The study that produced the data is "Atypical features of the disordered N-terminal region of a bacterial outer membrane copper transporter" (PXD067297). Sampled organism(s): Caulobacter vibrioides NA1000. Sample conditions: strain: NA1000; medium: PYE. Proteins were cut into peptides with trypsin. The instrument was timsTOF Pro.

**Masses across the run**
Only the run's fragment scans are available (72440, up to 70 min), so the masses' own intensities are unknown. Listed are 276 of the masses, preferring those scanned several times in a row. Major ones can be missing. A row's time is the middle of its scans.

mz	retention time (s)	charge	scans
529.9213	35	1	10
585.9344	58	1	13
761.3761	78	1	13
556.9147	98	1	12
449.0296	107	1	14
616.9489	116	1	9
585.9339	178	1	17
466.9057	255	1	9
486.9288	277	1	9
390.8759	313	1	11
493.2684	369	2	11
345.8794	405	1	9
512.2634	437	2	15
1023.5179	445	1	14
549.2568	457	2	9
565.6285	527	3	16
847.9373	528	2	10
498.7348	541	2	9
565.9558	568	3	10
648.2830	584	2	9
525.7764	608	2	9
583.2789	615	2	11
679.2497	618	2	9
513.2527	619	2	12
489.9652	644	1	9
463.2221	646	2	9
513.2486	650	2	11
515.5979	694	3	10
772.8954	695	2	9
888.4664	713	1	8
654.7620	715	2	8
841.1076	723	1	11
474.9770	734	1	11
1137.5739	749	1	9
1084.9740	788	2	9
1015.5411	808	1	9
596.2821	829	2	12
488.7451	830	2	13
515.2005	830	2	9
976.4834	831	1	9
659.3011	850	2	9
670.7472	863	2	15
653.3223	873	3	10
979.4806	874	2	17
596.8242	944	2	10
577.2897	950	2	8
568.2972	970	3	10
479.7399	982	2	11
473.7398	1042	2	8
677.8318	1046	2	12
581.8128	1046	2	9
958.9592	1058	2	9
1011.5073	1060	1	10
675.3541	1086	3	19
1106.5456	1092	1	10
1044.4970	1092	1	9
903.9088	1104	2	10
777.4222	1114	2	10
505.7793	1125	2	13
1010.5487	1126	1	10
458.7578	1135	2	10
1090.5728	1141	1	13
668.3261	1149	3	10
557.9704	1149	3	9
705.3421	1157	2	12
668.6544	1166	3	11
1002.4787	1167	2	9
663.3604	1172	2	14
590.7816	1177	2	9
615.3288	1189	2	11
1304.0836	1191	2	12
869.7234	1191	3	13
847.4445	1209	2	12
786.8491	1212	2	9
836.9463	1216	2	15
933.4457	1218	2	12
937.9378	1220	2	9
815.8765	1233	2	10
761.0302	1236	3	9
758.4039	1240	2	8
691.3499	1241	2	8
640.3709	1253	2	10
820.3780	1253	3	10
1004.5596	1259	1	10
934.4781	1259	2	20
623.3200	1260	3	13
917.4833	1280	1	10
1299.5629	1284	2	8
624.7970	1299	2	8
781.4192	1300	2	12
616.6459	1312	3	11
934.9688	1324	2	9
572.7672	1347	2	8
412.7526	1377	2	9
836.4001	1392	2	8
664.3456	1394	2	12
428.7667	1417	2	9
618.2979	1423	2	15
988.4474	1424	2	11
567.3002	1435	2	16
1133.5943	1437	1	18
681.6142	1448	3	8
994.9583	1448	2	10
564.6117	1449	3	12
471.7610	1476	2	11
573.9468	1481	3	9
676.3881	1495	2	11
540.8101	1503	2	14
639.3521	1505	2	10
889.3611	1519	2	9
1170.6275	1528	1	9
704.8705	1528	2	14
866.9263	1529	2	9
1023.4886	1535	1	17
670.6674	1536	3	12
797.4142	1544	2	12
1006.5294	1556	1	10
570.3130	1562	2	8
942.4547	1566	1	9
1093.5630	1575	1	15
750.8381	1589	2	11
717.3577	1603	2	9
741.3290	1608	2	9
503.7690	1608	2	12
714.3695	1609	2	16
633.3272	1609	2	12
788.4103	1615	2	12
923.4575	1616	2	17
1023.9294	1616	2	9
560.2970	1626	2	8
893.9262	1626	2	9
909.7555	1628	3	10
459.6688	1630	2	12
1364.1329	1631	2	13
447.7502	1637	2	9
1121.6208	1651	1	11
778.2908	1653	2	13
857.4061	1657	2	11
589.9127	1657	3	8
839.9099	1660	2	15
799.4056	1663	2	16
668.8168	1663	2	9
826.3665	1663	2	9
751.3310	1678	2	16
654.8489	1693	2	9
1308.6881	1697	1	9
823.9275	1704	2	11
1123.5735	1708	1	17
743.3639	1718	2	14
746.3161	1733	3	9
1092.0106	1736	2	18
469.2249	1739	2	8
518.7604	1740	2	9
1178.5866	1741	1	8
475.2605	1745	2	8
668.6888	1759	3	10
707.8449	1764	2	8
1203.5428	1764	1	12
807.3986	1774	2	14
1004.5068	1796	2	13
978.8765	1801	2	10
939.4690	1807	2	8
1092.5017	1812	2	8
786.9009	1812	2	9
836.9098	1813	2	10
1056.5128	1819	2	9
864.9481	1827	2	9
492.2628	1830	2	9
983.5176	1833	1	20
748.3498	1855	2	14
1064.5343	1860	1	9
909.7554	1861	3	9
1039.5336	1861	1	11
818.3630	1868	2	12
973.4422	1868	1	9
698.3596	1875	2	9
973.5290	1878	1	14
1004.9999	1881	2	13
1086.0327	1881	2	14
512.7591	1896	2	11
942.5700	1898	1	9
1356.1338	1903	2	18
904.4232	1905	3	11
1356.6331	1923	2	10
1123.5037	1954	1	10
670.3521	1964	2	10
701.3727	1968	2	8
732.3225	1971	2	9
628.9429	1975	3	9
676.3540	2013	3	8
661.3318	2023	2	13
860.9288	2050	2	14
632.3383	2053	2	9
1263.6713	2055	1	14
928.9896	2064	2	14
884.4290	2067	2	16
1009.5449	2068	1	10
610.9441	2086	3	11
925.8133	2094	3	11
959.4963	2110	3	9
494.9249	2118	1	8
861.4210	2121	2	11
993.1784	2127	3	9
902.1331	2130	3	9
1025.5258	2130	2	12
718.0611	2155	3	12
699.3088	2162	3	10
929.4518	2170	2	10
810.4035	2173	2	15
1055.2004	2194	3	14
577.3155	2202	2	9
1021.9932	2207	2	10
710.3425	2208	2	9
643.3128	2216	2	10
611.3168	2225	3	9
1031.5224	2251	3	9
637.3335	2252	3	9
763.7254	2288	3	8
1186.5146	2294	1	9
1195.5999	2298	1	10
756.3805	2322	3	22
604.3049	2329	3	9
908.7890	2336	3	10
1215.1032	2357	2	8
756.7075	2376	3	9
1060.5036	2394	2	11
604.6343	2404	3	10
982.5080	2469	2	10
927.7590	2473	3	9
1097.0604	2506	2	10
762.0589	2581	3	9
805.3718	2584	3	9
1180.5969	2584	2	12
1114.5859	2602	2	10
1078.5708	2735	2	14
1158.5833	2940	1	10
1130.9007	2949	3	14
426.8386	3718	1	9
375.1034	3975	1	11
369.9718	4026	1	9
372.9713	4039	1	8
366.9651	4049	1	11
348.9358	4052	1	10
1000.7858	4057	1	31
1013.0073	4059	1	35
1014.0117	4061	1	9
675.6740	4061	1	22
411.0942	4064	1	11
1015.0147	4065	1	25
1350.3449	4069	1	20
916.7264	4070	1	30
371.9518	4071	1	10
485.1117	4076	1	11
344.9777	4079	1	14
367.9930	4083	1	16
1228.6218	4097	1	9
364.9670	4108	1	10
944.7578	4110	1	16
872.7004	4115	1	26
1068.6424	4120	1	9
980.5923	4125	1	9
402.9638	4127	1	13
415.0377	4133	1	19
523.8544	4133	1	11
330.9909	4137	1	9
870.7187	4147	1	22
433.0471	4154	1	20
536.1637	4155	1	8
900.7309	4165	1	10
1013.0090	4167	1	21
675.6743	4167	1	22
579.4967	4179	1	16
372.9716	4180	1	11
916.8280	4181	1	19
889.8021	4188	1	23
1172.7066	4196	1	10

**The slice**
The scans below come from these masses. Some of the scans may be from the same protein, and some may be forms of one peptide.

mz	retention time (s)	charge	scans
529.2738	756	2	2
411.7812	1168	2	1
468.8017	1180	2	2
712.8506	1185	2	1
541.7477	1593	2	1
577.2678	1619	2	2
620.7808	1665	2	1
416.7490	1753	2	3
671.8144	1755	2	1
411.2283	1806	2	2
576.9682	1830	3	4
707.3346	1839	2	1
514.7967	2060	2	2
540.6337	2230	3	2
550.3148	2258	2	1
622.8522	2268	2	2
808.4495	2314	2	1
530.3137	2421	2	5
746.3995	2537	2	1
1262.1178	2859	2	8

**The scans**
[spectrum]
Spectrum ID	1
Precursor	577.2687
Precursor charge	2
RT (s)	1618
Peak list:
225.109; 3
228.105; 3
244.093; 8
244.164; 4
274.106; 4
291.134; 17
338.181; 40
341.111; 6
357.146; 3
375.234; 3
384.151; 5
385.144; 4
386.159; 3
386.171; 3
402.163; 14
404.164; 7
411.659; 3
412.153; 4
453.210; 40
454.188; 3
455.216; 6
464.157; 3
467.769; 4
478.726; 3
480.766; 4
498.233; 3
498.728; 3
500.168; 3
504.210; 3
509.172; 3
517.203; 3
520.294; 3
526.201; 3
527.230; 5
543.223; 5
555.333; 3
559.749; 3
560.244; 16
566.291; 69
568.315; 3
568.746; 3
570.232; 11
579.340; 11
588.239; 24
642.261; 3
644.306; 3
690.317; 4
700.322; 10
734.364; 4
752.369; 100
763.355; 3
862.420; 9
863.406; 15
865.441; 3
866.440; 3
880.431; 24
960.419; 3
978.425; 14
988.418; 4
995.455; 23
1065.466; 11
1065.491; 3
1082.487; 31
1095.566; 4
Peptide candidates:
#1 ASDQWIDYR - high, 99%
From: TonB dependent receptor (CCNA_03615, A0A0H3CDK2)
Annotation:
| m/z | ion |
|---|---|
| 752.369 | y(5) |
| 566.291 | y(4) |
| 338.181 | y(2) |
| 453.210 | y(3) |
| 1082.487 | y(8) |
| 880.431 | y(6) |
| 588.239 | b(5) |
| 995.455 | y(7) |
| 560.244 | a(5) |
| 863.406 | y(6)-NH3 |
| 978.425 | y(7)-NH3 |
| 402.163 | b(4) |
| 570.232 | b(5)-H2O |
| 1065.466 | y(8)-NH3 |
| 862.420 | y(6)-H2O |
| 244.093 | internal DQ |
| 384.151 | b(4)-H2O |
| 734.364 | y(5)-H2O |
| 274.106 | b(3) |
| 568.746 | parent-NH3(2+) |
| 498.233 | y(7)(2+) |
| 517.203 | internal SDQW |

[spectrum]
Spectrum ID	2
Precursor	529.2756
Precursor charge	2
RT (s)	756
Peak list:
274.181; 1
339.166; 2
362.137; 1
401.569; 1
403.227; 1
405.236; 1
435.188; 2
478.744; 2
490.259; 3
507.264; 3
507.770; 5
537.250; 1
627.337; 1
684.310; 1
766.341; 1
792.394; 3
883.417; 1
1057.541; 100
Peptide candidates:
#1 TFYRSEVR - fairly high, 90%
From: TonB dependent receptor (CCNA_03615, A0A0H3CDK2)
Annotation:
| m/z | ion |
|---|---|
| 1057.541 | parent |
| 792.394 | y(6)-NH3 |
| 490.259 | y(4) |
| 478.744 | y(7)(2+) |
| 403.227 | y(3) |
| 766.341 | b(6)-H2O |
| 883.417 | b(7) |

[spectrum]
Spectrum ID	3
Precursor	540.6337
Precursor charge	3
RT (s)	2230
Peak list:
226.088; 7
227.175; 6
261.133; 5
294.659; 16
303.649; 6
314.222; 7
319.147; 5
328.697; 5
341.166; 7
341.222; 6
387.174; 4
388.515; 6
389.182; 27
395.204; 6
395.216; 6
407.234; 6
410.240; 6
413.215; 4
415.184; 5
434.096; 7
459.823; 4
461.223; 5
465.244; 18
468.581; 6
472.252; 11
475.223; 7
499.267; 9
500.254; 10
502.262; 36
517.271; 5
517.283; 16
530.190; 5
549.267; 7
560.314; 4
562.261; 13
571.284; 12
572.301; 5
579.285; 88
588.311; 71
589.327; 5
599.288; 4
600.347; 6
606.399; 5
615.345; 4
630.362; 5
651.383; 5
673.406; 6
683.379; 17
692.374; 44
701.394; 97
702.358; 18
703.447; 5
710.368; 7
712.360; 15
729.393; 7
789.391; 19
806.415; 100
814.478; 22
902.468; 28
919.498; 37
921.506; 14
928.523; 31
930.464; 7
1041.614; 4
Peptide candidates:
#1 KAPGYAILNLNAGW[+3.9949]K - fairly high, 85%
#2 other - very low, 15%
From: TonB dependent receptor (CCNA_03615, A0A0H3CDK2)
Annotation:
| m/z | ion |
|---|---|
| 806.415 | y(7) |
| 701.394 | b(7) |
| 579.285 | y(5) |
| 588.311 | b(6) |
| 692.374 | y(6) |
| 919.498 | y(8) |
| 502.262 | internal PGYAI |
| 928.523 | b(9) |
| 902.468 | y(8)-NH3 |
| 389.182 | internal APGY |
| 814.478 | b(8) |
| 789.391 | y(7)-NH3 |
| 465.244 | y(4) |
| 702.358 | y(13)-NH3(2+) |
| 683.379 | b(7)-H2O |
| 517.283 | b(5) |
| 294.659 | b(6)(2+) |
| 562.261 | y(5)-NH3 |
| 571.284 | b(6)-NH3 |
| 500.254 | b(5)-NH3 |
| 499.267 | b(5)-H2O |
| 227.175 | internal IL |
| 673.406 | a(7) |
| 395.204 | y(7)-NH3(2+) |
| 560.314 | a(6) |
| 615.345 | internal PGYAIL |
| 1041.614 | b(10) |
| 413.215 | internal NLNA |

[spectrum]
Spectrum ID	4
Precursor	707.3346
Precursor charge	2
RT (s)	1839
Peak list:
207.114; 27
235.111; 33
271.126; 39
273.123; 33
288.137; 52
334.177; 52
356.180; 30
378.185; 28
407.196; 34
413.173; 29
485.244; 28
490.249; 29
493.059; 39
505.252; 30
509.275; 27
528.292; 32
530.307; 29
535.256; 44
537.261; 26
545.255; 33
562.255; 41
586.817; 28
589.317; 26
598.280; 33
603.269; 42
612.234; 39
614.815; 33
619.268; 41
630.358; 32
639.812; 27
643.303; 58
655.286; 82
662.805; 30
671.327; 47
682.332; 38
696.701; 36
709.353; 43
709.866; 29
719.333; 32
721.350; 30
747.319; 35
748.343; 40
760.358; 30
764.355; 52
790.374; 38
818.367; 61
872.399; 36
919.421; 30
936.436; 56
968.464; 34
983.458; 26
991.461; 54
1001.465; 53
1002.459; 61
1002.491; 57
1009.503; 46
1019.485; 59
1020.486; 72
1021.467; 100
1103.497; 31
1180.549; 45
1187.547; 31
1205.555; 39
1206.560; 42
Peptide candidates:
#1 AYVSNTGAATTWTA - fairly high, 85%
#2 other - very low, 15%
From: TonB dependent receptor (CCNA_03615, A0A0H3CDK2)
Annotation:
| m/z | ion |
|---|---|
| 1020.486 | b(11)-H2O+i |
| 818.367 | b(9)-NH3 |
| 1019.485 | b(11)-H2O |
| 936.436 | b(10) |
| 334.177 | b(3) |
| 764.355 | b(8) |
| 535.256 | b(5) |
| 1206.560 | b(12)-NH3 |
| 619.268 | b(6)-NH3 |
| 1205.555 | b(12)-H2O |
| 747.319 | b(8)-NH3 |
| 235.111 | b(2) |
| 760.358 | y(8)-H2O |
| 721.350 | y(7) |
| 919.421 | b(10)-NH3 |
| 207.114 | a(2) |

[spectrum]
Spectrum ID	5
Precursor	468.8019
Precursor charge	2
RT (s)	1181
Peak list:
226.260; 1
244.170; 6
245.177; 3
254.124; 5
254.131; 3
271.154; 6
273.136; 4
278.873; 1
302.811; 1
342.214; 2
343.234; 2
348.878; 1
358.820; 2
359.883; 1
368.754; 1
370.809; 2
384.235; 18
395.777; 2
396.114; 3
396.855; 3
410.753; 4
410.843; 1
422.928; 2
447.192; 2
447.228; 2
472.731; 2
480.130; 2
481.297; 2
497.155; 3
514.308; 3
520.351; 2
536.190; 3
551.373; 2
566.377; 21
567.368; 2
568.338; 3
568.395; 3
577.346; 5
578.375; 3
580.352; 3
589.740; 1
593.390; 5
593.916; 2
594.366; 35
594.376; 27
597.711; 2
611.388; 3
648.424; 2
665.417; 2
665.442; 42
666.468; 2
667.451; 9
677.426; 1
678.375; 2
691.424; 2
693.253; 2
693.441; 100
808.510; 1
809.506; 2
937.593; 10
Peptide candidates:
#1 NRLPIVPK - fairly high, 95%
From: TonB dependent receptor (CCNA_03615, A0A0H3CDK2)
Annotation:
| m/z | ion |
|---|---|
| 693.441 | b(6) |
| 594.376 | b(5) |
| 384.235 | b(3) |
| 244.170 | y(2) |
| 271.154 | b(2) |
| 577.346 | b(5)-NH3 |
| 254.124 | b(2)-NH3 |
| 666.468 | y(6) |
| 343.234 | y(3) |
| 481.297 | b(4) |

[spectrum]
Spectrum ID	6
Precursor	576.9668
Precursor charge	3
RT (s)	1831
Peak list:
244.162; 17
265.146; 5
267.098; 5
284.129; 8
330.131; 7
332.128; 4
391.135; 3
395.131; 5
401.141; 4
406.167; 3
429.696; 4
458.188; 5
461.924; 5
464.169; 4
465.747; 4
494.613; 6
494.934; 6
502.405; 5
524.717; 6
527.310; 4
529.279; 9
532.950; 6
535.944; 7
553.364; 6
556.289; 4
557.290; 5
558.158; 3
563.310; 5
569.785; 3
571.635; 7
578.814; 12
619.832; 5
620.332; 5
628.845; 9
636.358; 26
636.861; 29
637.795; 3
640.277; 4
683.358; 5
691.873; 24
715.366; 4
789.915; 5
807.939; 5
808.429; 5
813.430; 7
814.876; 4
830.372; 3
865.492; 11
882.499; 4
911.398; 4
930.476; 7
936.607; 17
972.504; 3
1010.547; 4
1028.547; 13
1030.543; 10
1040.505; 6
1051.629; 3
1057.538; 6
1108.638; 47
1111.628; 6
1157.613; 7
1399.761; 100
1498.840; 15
Peptide candidates:
#1 DDVQYGDNRLPIVPK - high, 99%
From: TonB dependent receptor (CCNA_03615, A0A0H3CDK2)
Annotation:
| m/z | ion |
|---|---|
| 1399.761 | y(12) |
| 1108.638 | y(10) |
| 636.861 | y(11)(2+)+i |
| 636.358 | y(11)(2+) |
| 691.873 | y(12)-NH3(2+) |
| 244.162 | y(2) |
| 936.607 | y(8) |
| 1498.840 | y(13) |
| 330.131 | b(3) |
| 553.364 | y(5) |
| 458.188 | b(4) |
| 1051.629 | y(9) |

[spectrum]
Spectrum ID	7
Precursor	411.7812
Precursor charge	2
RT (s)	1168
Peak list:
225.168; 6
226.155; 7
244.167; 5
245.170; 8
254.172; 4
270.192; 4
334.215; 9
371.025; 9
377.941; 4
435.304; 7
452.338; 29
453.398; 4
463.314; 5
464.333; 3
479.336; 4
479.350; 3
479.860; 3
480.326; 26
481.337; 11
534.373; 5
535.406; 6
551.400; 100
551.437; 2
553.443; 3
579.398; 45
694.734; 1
Compared with scan 5, this peptide measures about 114.04 Da lighter. Shared peaks include that scan's y(2). Shifted by that mass: scan 5's b(3) to 270.192 (b(2) here), b(5) to 480.326 (b(4) here), b(6) to 579.398 (b(5) here).
Peptide candidates:
#1 RLPIVPK - fairly high, 85%
#2 other - very low, 15%
From: TonB dependent receptor (CCNA_03615, A0A0H3CDK2)
Annotation:
| m/z | ion |
|---|---|
| 551.400 | a(5) |
| 579.398 | b(5) |
| 452.338 | a(4) |
| 480.326 | b(4) |
| 226.155 | y(2)-H2O |
| 244.167 | y(2) |
| 270.192 | b(2) |

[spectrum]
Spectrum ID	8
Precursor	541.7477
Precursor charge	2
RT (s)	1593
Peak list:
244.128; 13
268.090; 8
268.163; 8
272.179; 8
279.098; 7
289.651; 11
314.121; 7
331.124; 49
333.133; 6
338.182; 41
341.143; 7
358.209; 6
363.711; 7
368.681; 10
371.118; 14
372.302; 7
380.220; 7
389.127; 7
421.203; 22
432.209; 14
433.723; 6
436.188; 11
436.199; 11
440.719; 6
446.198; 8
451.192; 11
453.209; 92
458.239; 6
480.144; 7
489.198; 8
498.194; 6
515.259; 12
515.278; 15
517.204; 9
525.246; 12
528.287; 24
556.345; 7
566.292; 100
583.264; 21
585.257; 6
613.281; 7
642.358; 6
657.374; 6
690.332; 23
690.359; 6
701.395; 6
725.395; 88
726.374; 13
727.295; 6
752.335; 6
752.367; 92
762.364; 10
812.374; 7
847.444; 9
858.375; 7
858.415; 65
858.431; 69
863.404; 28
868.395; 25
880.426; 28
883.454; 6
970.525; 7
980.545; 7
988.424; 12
Against scan 1, this peptide measures about 71.04 Da lighter. The peaks in common include that scan's y(2), y(3), y(4), y(5) and y(6). Shifted by that mass: that scan's b(4) to 331.124 (b(3) here), b(5) to 517.204 (b(4) here).
Peptide candidates:
#1 SDQWIDYR - high, 99%
From: TonB dependent receptor (CCNA_03615, A0A0H3CDK2)
Annotation:
| m/z | ion |
|---|---|
| 566.292 | y(4) |
| 453.209 | y(3) |
| 752.367 | y(5) |
| 331.124 | b(3) |
| 338.182 | y(2) |
| 863.404 | y(6)-NH3 |
| 880.426 | y(6) |
| 432.209 | y(6)-NH3(2+) |
| 517.204 | b(4) |
| 279.098 | internal DY |
| 440.719 | y(6)(2+) |

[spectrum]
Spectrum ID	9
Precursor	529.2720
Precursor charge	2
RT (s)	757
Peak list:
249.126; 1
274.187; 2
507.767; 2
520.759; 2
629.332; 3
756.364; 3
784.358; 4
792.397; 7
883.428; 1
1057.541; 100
Peptide candidates:
#1 TFYRSEVR - fairly high, 90%
From: TonB dependent receptor (CCNA_03615, A0A0H3CDK2)
Annotation:
| m/z | ion |
|---|---|
| 1057.541 | parent |
| 792.397 | y(6)-NH3 |
| 784.358 | b(6) |
| 756.364 | a(6) |
| 629.332 | y(5)-NH3 |
| 274.187 | y(2) |
| 520.759 | parent-NH3(2+) |
| 883.428 | b(7) |
| 249.126 | b(2) |

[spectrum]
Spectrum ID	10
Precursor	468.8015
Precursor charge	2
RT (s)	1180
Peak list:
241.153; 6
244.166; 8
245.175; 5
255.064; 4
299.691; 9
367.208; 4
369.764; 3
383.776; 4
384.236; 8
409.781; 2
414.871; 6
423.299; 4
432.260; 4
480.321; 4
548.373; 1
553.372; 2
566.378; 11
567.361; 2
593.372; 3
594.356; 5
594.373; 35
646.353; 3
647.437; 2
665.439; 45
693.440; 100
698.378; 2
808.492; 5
Peptide candidates:
#1 NRLPIVPK - low, 45%
#2 other - low, 55%
From: TonB dependent receptor (CCNA_03615, A0A0H3CDK2), if the peptide is right
Annotation:
| m/z | ion |
|---|---|
| 693.440 | b(6) |
| 594.373 | b(5) |
| 566.378 | a(5) |
| 244.166 | y(2) |
| 384.236 | b(3) |
| 367.208 | b(3)-NH3 |
| 423.299 | internal LPIV |
| 553.372 | y(5) |

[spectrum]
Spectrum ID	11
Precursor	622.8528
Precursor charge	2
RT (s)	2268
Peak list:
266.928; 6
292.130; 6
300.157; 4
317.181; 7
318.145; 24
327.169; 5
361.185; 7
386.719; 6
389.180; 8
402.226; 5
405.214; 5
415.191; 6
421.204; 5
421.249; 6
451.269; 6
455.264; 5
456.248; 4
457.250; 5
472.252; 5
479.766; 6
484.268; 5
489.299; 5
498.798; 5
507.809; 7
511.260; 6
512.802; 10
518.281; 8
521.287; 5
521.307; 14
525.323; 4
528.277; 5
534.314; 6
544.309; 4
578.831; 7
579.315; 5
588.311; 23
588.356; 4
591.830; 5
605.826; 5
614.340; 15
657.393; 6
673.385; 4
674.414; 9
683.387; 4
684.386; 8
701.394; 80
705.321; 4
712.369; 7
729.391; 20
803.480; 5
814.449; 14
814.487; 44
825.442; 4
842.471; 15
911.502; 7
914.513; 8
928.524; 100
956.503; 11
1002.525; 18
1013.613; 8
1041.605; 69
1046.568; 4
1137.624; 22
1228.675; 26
Compared with scan 3, this peptide measures about 375.19 Da lighter. Recurring here: that scan's b(6), b(7), b(8), b(9) and b(10). Moved by the same mass: that scan's y(6) to 317.181 (y(3) here), y(8) to 544.309 (y(5) here).
Peptide candidates:
#1 KAPGYAILNLNA - fairly high, 85%
#2 other - very low, 15%
From: TonB dependent receptor (CCNA_03615, A0A0H3CDK2)
Annotation:
| m/z | ion |
|---|---|
| 928.524 | b(9) |
| 701.394 | b(7) |
| 1041.605 | b(10) |
| 814.487 | b(8) |
| 318.145 | internal PGY |
| 588.311 | b(6) |
| 614.340 | parent-NH3(2+) |
| 521.307 | b(10)(2+) |
| 389.180 | internal APGY |
| 1013.613 | a(10) |
| 317.181 | y(3) |
| 911.502 | b(9)-NH3 |
| 657.393 | y(6) |
| 292.130 | internal GYA |
| 405.214 | internal GYAI |
| 455.264 | internal LNLN |
| 300.157 | y(3)-NH3 |
| 456.248 | b(9)-NH3(2+) |
| 544.309 | y(5) |
| 683.387 | b(7)-H2O |

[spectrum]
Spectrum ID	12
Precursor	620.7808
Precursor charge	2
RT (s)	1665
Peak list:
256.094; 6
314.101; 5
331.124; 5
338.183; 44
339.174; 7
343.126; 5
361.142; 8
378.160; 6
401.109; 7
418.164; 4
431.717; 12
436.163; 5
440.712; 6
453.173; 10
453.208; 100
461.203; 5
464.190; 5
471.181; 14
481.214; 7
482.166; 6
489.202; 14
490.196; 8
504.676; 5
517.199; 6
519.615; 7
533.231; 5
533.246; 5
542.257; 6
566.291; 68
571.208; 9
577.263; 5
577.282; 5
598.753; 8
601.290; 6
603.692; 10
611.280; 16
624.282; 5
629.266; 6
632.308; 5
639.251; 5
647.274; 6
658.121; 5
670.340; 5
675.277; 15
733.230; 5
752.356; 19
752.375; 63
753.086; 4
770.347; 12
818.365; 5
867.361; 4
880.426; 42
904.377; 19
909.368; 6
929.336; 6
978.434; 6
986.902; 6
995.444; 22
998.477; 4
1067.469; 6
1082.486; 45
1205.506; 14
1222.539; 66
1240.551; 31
Relative to scan 1, the neutral mass is about 87.02 Da heavier. Recurring here: that scan's y(2), y(3), y(4), y(5), y(6), y(7) and y(8). Shifted by that mass: that scan's b(5) to 675.277 (b(6) here).
Peptide candidates:
#1 SASDQWIDYR - high, 99%
From: TonB dependent receptor (CCNA_03615, A0A0H3CDK2)
Annotation:
| m/z | ion |
|---|---|
| 453.208 | y(3) |
| 566.291 | y(4) |
| 752.375 | y(5) |
| 1082.486 | y(8) |
| 338.183 | y(2) |
| 880.426 | y(6) |
| 1240.551 | parent |
| 995.444 | y(7) |
| 675.277 | b(6) |
| 471.181 | b(5)-H2O |
| 489.202 | b(5) |
| 770.347 | b(7)-H2O |
| 431.717 | y(6)-H2O(2+) |
| 361.142 | b(4) |
| 440.712 | y(6)(2+) |
| 517.199 | internal SDQW |
| 647.274 | a(6) |
| 978.434 | y(7)-NH3 |
| 331.124 | internal SDQ |
| 533.231 | y(8)-NH3(2+) |
| 343.126 | b(4)-H2O |
| 577.263 | y(9)(2+) |

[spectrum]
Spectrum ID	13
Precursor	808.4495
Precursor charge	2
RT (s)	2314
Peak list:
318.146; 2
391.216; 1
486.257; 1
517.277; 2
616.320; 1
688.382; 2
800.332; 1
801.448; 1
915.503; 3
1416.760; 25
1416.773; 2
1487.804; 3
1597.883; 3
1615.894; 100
Compared with scan 3, the neutral mass is about 3.99 Da lighter. Recurring here: scan 3's b(5). Moved by the same mass: that scan's y(6) to 688.382, y(8) to 915.503.
Peptide candidates:
#1 KAPGYAILNLNAGWK - fairly high, 90%
From: TonB dependent receptor (CCNA_03615, A0A0H3CDK2)
Annotation:
| m/z | ion |
|---|---|
| 1615.894 | parent |
| 1416.760 | y(13) |
| 915.503 | y(8) |
| 1487.804 | y(14) |
| 517.277 | b(5) |
| 318.146 | internal PGY |
| 688.382 | y(6) |

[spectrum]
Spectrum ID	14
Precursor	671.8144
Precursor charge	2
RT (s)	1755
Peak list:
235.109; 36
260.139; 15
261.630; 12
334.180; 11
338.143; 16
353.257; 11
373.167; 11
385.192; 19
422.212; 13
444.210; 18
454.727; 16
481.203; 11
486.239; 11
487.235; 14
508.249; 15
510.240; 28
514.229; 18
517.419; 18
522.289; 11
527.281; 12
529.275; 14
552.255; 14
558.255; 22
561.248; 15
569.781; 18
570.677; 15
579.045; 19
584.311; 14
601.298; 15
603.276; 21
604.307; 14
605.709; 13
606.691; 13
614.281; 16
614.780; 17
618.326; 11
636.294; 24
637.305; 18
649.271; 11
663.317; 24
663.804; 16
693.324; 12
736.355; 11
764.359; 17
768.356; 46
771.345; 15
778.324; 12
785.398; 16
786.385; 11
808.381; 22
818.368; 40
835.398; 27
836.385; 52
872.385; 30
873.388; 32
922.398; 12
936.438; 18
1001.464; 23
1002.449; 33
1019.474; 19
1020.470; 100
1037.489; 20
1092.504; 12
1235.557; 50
Against scan 4, this peptide measures about 71.04 Da lighter. Recurring here: that scan's b(2), b(3), b(8) and b(10).
Peptide candidates:
#1 AYVSNTGAATTWT - high, 99%
From: TonB dependent receptor (CCNA_03615, A0A0H3CDK2)
Annotation:
| m/z | ion |
|---|---|
| 1020.470 | b(11)-NH3 |
| 818.368 | b(9)-NH3 |
| 235.109 | b(2) |
| 835.398 | b(9) |
| 663.317 | parent-NH3(2+) |
| 636.294 | b(6) |
| 808.381 | y(8) |
| 1037.489 | b(11) |
| 1019.474 | b(11)-H2O |
| 936.438 | b(10) |
| 764.359 | b(8) |
| 508.249 | y(4) |
| 693.324 | b(7) |
| 334.180 | b(3) |

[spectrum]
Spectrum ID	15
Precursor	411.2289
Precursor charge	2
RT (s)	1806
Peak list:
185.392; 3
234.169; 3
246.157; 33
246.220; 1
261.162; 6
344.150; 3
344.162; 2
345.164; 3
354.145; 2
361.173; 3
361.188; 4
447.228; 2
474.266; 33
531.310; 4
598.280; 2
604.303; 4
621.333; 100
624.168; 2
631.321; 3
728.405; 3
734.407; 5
Peptide candidates:
#1 SLFLDAR - high, 99%
From: TonB dependent receptor (CCNA_03615, A0A0H3CDK2)
Annotation:
| m/z | ion |
|---|---|
| 621.333 | y(5) |
| 246.157 | y(2) |
| 474.266 | y(4) |
| 734.407 | y(6) |
| 604.303 | y(5)-NH3 |
| 361.188 | y(3) |
| 344.162 | y(3)-NH3 |

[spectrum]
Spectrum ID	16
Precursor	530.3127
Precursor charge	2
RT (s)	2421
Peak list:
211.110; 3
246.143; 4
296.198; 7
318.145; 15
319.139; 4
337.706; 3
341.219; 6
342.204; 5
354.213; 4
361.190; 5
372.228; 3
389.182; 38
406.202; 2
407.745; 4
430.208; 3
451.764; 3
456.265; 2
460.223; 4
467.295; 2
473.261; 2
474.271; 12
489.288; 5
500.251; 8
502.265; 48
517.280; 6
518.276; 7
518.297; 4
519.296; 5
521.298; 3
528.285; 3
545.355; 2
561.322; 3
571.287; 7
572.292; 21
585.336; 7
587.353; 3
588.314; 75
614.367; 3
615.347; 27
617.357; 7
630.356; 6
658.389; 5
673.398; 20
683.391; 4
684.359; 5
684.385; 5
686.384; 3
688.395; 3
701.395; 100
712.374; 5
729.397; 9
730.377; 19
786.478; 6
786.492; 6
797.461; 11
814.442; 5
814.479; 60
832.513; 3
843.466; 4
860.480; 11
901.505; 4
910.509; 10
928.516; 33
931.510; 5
Compared with scan 11, the neutral mass is about 185.08 Da lighter. Shared peaks include that scan's b(6), b(7), b(8) and b(9).
Peptide candidates:
#1 KAPGYAILNL - high, 99%
From: TonB dependent receptor (CCNA_03615, A0A0H3CDK2)
Annotation:
| m/z | ion |
|---|---|
| 701.395 | b(7) |
| 588.314 | b(6) |
| 814.479 | b(8) |
| 502.265 | internal PGYAI |
| 389.182 | internal APGY |
| 928.516 | b(9) |
| 615.347 | internal PGYAIL |
| 673.398 | a(7) |
| 318.145 | internal PGY |
| 797.461 | b(8)-NH3 |
| 860.480 | y(8) |
| 910.509 | b(9)-H2O |
| 500.251 | b(5)-NH3 |
| 571.287 | b(6)-NH3 |
| 517.280 | b(5) |
| 341.219 | y(3)-H2O |
| 931.510 | y(9) |
| 342.204 | y(3)-NH3 |
| 684.359 | b(7)-NH3 |
| 843.466 | y(8)-NH3 |
| 246.143 | y(2) |
| 683.391 | b(7)-H2O |
| 354.213 | b(4) |
| 407.745 | b(8)(2+) |
| 521.298 | parent-H2O(2+) |

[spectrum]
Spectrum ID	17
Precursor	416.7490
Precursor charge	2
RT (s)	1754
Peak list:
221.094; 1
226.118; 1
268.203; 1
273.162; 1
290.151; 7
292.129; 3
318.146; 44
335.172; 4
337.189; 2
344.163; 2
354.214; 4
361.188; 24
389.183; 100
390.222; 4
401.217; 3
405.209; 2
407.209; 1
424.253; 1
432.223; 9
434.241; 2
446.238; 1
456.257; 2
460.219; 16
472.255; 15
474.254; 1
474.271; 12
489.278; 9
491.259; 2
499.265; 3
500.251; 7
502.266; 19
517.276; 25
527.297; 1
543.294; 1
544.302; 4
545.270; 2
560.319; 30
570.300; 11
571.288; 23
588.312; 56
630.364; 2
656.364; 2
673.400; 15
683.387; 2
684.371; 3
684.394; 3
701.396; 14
Relative to scan 16, this peptide measures about 227.13 Da lighter. Shared peaks include that scan's b(4), b(5), b(6) and b(7).
Peptide candidates:
#1 KAPGYAIL - fairly high, 95%
From: TonB dependent receptor (CCNA_03615, A0A0H3CDK2)
Annotation:
| m/z | ion |
|---|---|
| 389.183 | internal APGY |
| 588.312 | b(6) |
| 318.146 | internal PGY |
| 560.319 | a(6) |
| 517.276 | b(5) |
| 571.288 | b(6)-NH3 |
| 502.266 | internal PGYAI |
| 673.400 | a(7) |
| 701.396 | b(7) |
| 570.300 | b(6)-H2O |
| 489.278 | a(5) |
| 500.251 | b(5)-NH3 |
| 354.214 | b(4) |
| 684.371 | b(7)-NH3 |
| 499.265 | b(5)-H2O |
| 292.129 | internal GYA |
| 683.387 | b(7)-H2O |
| 337.189 | b(4)-NH3 |
| 226.118 | internal APG |

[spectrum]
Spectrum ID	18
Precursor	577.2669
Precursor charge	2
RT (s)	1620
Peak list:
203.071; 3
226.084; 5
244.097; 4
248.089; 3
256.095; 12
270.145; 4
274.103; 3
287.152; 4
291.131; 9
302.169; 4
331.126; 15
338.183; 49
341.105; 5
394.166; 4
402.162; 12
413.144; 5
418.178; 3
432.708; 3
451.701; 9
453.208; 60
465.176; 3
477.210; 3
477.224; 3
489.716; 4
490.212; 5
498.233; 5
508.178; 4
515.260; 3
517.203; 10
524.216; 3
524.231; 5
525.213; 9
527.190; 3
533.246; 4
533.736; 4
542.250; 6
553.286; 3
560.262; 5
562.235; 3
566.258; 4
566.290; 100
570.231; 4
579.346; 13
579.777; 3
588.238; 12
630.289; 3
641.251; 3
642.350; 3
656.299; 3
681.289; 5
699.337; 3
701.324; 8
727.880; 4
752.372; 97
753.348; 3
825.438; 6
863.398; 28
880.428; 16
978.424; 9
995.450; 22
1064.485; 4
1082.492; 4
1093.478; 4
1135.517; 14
The same precursor as scan 1 and at about the same time. The peaks in common include scan 1's y(2), y(3), y(4), y(5), y(6), y(7), y(7)(2+) and y(8).
Peptide candidates:
#1 ASDQWIDYR - high, 99%
From: TonB dependent receptor (CCNA_03615, A0A0H3CDK2)
Annotation:
| m/z | ion |
|---|---|
| 566.290 | y(4) |
| 752.372 | y(5) |
| 453.208 | y(3) |
| 338.183 | y(2) |
| 863.398 | y(6)-NH3 |
| 995.450 | y(7) |
| 880.428 | y(6) |
| 331.126 | internal SDQ |
| 402.162 | b(4) |
| 256.095 | b(3)-H2O |
| 588.238 | b(5) |
| 517.203 | internal SDQW |
| 978.424 | y(7)-NH3 |
| 701.324 | b(6) |
| 498.233 | y(7)(2+) |
| 570.231 | b(5)-H2O |
| 1064.485 | y(8)-H2O |
| 489.716 | y(7)-NH3(2+) |
| 1082.492 | y(8) |
| 274.103 | b(3) |

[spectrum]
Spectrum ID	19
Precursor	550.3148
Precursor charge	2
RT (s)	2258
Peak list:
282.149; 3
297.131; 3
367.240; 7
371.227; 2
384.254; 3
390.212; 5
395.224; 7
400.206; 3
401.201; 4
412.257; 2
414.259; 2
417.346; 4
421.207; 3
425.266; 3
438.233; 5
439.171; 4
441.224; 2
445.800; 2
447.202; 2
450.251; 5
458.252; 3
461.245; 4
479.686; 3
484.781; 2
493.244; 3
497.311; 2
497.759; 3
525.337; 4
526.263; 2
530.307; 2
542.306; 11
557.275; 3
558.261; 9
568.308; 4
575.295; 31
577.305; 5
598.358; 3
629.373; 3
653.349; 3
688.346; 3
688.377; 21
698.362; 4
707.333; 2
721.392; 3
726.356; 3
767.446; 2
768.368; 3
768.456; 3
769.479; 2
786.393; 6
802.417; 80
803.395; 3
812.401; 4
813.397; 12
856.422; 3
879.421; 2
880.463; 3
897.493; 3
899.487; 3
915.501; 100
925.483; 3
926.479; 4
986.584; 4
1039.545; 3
Peptide candidates:
#1 AILNLNAGWK - high, 99%
From: TonB dependent receptor (CCNA_03615, A0A0H3CDK2)
Annotation:
| m/z | ion |
|---|---|
| 915.501 | y(8) |
| 802.417 | y(7) |
| 575.295 | y(5) |
| 688.377 | y(6) |
| 558.261 | y(5)-NH3 |
| 395.224 | b(4)-NH3 |
| 390.212 | y(3) |
| 461.245 | y(4) |
| 525.337 | b(5) |
| 458.252 | y(8)(2+) |
| 767.446 | b(8) |
| 412.257 | b(4) |

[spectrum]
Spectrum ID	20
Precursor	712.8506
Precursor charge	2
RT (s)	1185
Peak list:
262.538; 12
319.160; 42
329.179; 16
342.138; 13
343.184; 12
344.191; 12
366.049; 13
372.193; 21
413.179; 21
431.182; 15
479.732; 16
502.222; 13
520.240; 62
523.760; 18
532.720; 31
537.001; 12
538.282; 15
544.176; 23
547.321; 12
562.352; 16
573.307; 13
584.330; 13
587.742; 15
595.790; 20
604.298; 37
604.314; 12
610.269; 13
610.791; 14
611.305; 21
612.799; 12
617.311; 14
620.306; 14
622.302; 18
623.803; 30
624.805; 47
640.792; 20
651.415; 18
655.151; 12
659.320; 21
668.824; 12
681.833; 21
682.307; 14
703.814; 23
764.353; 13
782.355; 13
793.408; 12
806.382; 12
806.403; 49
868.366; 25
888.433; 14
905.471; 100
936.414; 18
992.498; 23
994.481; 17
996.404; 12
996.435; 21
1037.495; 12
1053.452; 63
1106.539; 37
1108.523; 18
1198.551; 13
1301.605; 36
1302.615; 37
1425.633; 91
Peptide candidates:
#1 NLTDKAYVSNTGAA - high, 99%
From: TonB dependent receptor (CCNA_03615, A0A0H3CDK2)
Annotation:
| m/z | ion |
|---|---|
| 905.471 | b(8) |
| 520.240 | y(6) |
| 806.403 | b(7) |
| 319.160 | y(4) |
| 604.298 | b(11)(2+) |
| 1106.539 | b(10) |
| 623.803 | b(12)-H2O(2+) |
| 992.498 | b(9) |
| 659.320 | b(13)-H2O(2+) |
| 595.790 | b(11)-NH3(2+) |
| 329.179 | b(3) |
| 888.433 | b(8)-NH3 |
| 502.222 | y(6)-H2O |
| 782.355 | y(8) |
| 764.353 | y(8)-H2O |

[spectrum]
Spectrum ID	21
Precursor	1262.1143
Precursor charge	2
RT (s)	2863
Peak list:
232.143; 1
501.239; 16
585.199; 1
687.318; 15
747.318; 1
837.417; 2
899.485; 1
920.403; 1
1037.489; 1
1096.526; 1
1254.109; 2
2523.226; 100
Peptide candidates:
#1 AYVSNTGAATTWTAASAVLWPGDGR - low, 60%
#2 other - low, 40%
From: TonB dependent receptor (CCNA_03615, A0A0H3CDK2), if the peptide is right
Annotation:
| m/z | ion |
|---|---|
| 2523.226 | parent |
| 501.239 | y(5) |
| 687.318 | y(6) |
| 232.143 | y(2) |
| 899.485 | y(8) |
| 747.318 | b(8)-NH3 |
| 1037.489 | b(11) |

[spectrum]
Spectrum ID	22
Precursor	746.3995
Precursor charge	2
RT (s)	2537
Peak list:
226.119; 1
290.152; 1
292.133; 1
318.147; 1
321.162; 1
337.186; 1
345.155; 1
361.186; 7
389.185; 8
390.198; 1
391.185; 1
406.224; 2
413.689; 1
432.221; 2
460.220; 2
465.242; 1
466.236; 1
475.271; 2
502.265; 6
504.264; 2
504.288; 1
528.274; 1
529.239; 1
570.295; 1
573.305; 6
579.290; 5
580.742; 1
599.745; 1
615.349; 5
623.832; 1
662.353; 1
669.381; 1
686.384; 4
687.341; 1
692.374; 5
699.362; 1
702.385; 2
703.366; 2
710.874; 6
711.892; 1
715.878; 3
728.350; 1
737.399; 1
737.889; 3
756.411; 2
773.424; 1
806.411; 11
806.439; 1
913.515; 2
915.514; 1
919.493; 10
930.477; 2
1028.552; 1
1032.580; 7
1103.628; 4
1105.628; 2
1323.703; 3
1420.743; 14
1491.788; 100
Compared with scan 3, this peptide measures about 128.09 Da lighter. The peaks in common include scan 3's y(4), y(5), y(6), y(7) and y(8). Shifted by that mass: that scan's b(5) to 389.185 (b(4) here), b(6) to 460.220 (b(5) here), b(7) to 573.305 (b(6) here), b(8) to 686.384 (b(7) here), b(10) to 913.515 (b(9) here).
Peptide candidates:
#1 APGYAILNLNAGW[+3.9949]K - fairly high, 90%
From: TonB dependent receptor (CCNA_03615, A0A0H3CDK2)
Annotation:
| m/z | ion |
|---|---|
| 1491.788 | parent |
| 1420.743 | y(13) |
| 806.411 | y(7) |
| 919.493 | y(8) |
| 389.185 | b(4) |
| 1032.580 | y(9) |
| 361.186 | a(4) |
| 710.874 | y(13)(2+) |
| 573.305 | b(6) |
| 502.265 | internal PGYAI |
| 579.290 | y(5) |
| 692.374 | y(6) |
| 615.349 | internal PGYAIL |
| 1103.628 | y(10) |
| 686.384 | b(7) |
| 737.889 | parent-NH3(2+) |
| 1323.703 | y(12) |
| 913.515 | b(9) |
| 432.221 | a(5) |
| 460.220 | b(5) |
| 465.242 | y(4) |
| 337.186 | y(2) |
| 226.119 | b(3) |
| 737.399 | parent-H2O(2+) |
| 662.353 | y(12)(2+) |

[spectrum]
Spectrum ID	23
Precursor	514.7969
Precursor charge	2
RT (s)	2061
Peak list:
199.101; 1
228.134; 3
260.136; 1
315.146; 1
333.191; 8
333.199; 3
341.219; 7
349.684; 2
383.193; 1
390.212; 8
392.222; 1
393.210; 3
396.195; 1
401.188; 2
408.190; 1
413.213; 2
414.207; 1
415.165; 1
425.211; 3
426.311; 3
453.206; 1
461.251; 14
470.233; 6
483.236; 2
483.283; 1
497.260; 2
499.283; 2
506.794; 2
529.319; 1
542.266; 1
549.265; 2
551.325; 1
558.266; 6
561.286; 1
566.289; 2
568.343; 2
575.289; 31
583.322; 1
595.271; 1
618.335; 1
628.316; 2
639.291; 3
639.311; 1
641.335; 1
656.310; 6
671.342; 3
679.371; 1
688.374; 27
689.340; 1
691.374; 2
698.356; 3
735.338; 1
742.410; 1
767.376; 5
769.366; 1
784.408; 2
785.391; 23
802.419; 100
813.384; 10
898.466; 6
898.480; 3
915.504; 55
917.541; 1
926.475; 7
Compared with scan 19, this peptide measures about 71.04 Da lighter. The peaks in common include that scan's y(3), y(4), y(5), y(6), y(7) and y(8). Shifted by that mass: that scan's b(4) to 341.219 (b(3) here).
Peptide candidates:
#1 ILNLNAGWK - high, 99%
From: TonB dependent receptor (CCNA_03615, A0A0H3CDK2)
Annotation:
| m/z | ion |
|---|---|
| 802.419 | y(7) |
| 915.504 | y(8) |
| 575.289 | y(5) |
| 688.374 | y(6) |
| 785.391 | y(7)-NH3 |
| 461.251 | y(4) |
| 333.191 | y(2) |
| 390.212 | y(3) |
| 341.219 | b(3) |
| 558.266 | y(5)-NH3 |
| 898.480 | y(8)-NH3 |
| 671.342 | y(6)-NH3 |
| 228.134 | internal LN |
| 413.213 | internal NLNA |
| 568.343 | b(5) |
| 315.146 | internal AGW |
| 679.371 | b(7)-NH3 |

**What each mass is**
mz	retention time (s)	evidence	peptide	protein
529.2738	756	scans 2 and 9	TFYRSEVR	TonB dependent receptor (A0A0H3CDK2)
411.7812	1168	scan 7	RLPIVPK	TonB dependent receptor (A0A0H3CDK2)
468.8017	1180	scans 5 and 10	NRLPIVPK	TonB dependent receptor (A0A0H3CDK2)
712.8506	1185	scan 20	NLTDKAYVSNTGAA	TonB dependent receptor (A0A0H3CDK2)
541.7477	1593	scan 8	SDQWIDYR	TonB dependent receptor (A0A0H3CDK2)
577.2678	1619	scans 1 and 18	ASDQWIDYR	TonB dependent receptor (A0A0H3CDK2)
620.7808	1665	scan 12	SASDQWIDYR	TonB dependent receptor (A0A0H3CDK2)
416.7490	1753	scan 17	KAPGYAIL	TonB dependent receptor (A0A0H3CDK2)
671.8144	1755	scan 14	AYVSNTGAATTWT	TonB dependent receptor (A0A0H3CDK2)
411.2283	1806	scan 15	SLFLDAR	TonB dependent receptor (A0A0H3CDK2)
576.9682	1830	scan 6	DDVQYGDNRLPIVPK	TonB dependent receptor (A0A0H3CDK2)
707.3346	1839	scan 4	AYVSNTGAATTWTA	TonB dependent receptor (A0A0H3CDK2)
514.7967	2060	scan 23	ILNLNAGWK	TonB dependent receptor (A0A0H3CDK2)
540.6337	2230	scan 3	KAPGYAILNLNAGW[+3.9949]K	TonB dependent receptor (A0A0H3CDK2)
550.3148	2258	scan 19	AILNLNAGWK	TonB dependent receptor (A0A0H3CDK2)
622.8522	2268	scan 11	KAPGYAILNLNA	TonB dependent receptor (A0A0H3CDK2)
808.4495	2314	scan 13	KAPGYAILNLNAGWK	TonB dependent receptor (A0A0H3CDK2)
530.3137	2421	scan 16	KAPGYAILNL	TonB dependent receptor (A0A0H3CDK2)
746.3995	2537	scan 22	APGYAILNLNAGW[+3.9949]K	TonB dependent receptor (A0A0H3CDK2)
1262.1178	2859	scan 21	AYVSNTGAATTWTAASAVLWPGDGR (uncertain)	TonB dependent receptor (A0A0H3CDK2), if the peptide is right

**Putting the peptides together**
- Scans 1, 2, 3, 4, 5, 6, 7, 8, 9, 11, 12, 13, 14, 15, 16, 17, 18, 19, 20, 22 and 23: 18 peptides of TonB dependent receptor (CCNA_03615, A0A0H3CDK2). These scans cover residues 569-591, 607-616, 620-634 and 640-665 of its 686 residues. Scans 10 and 21 may belong here too.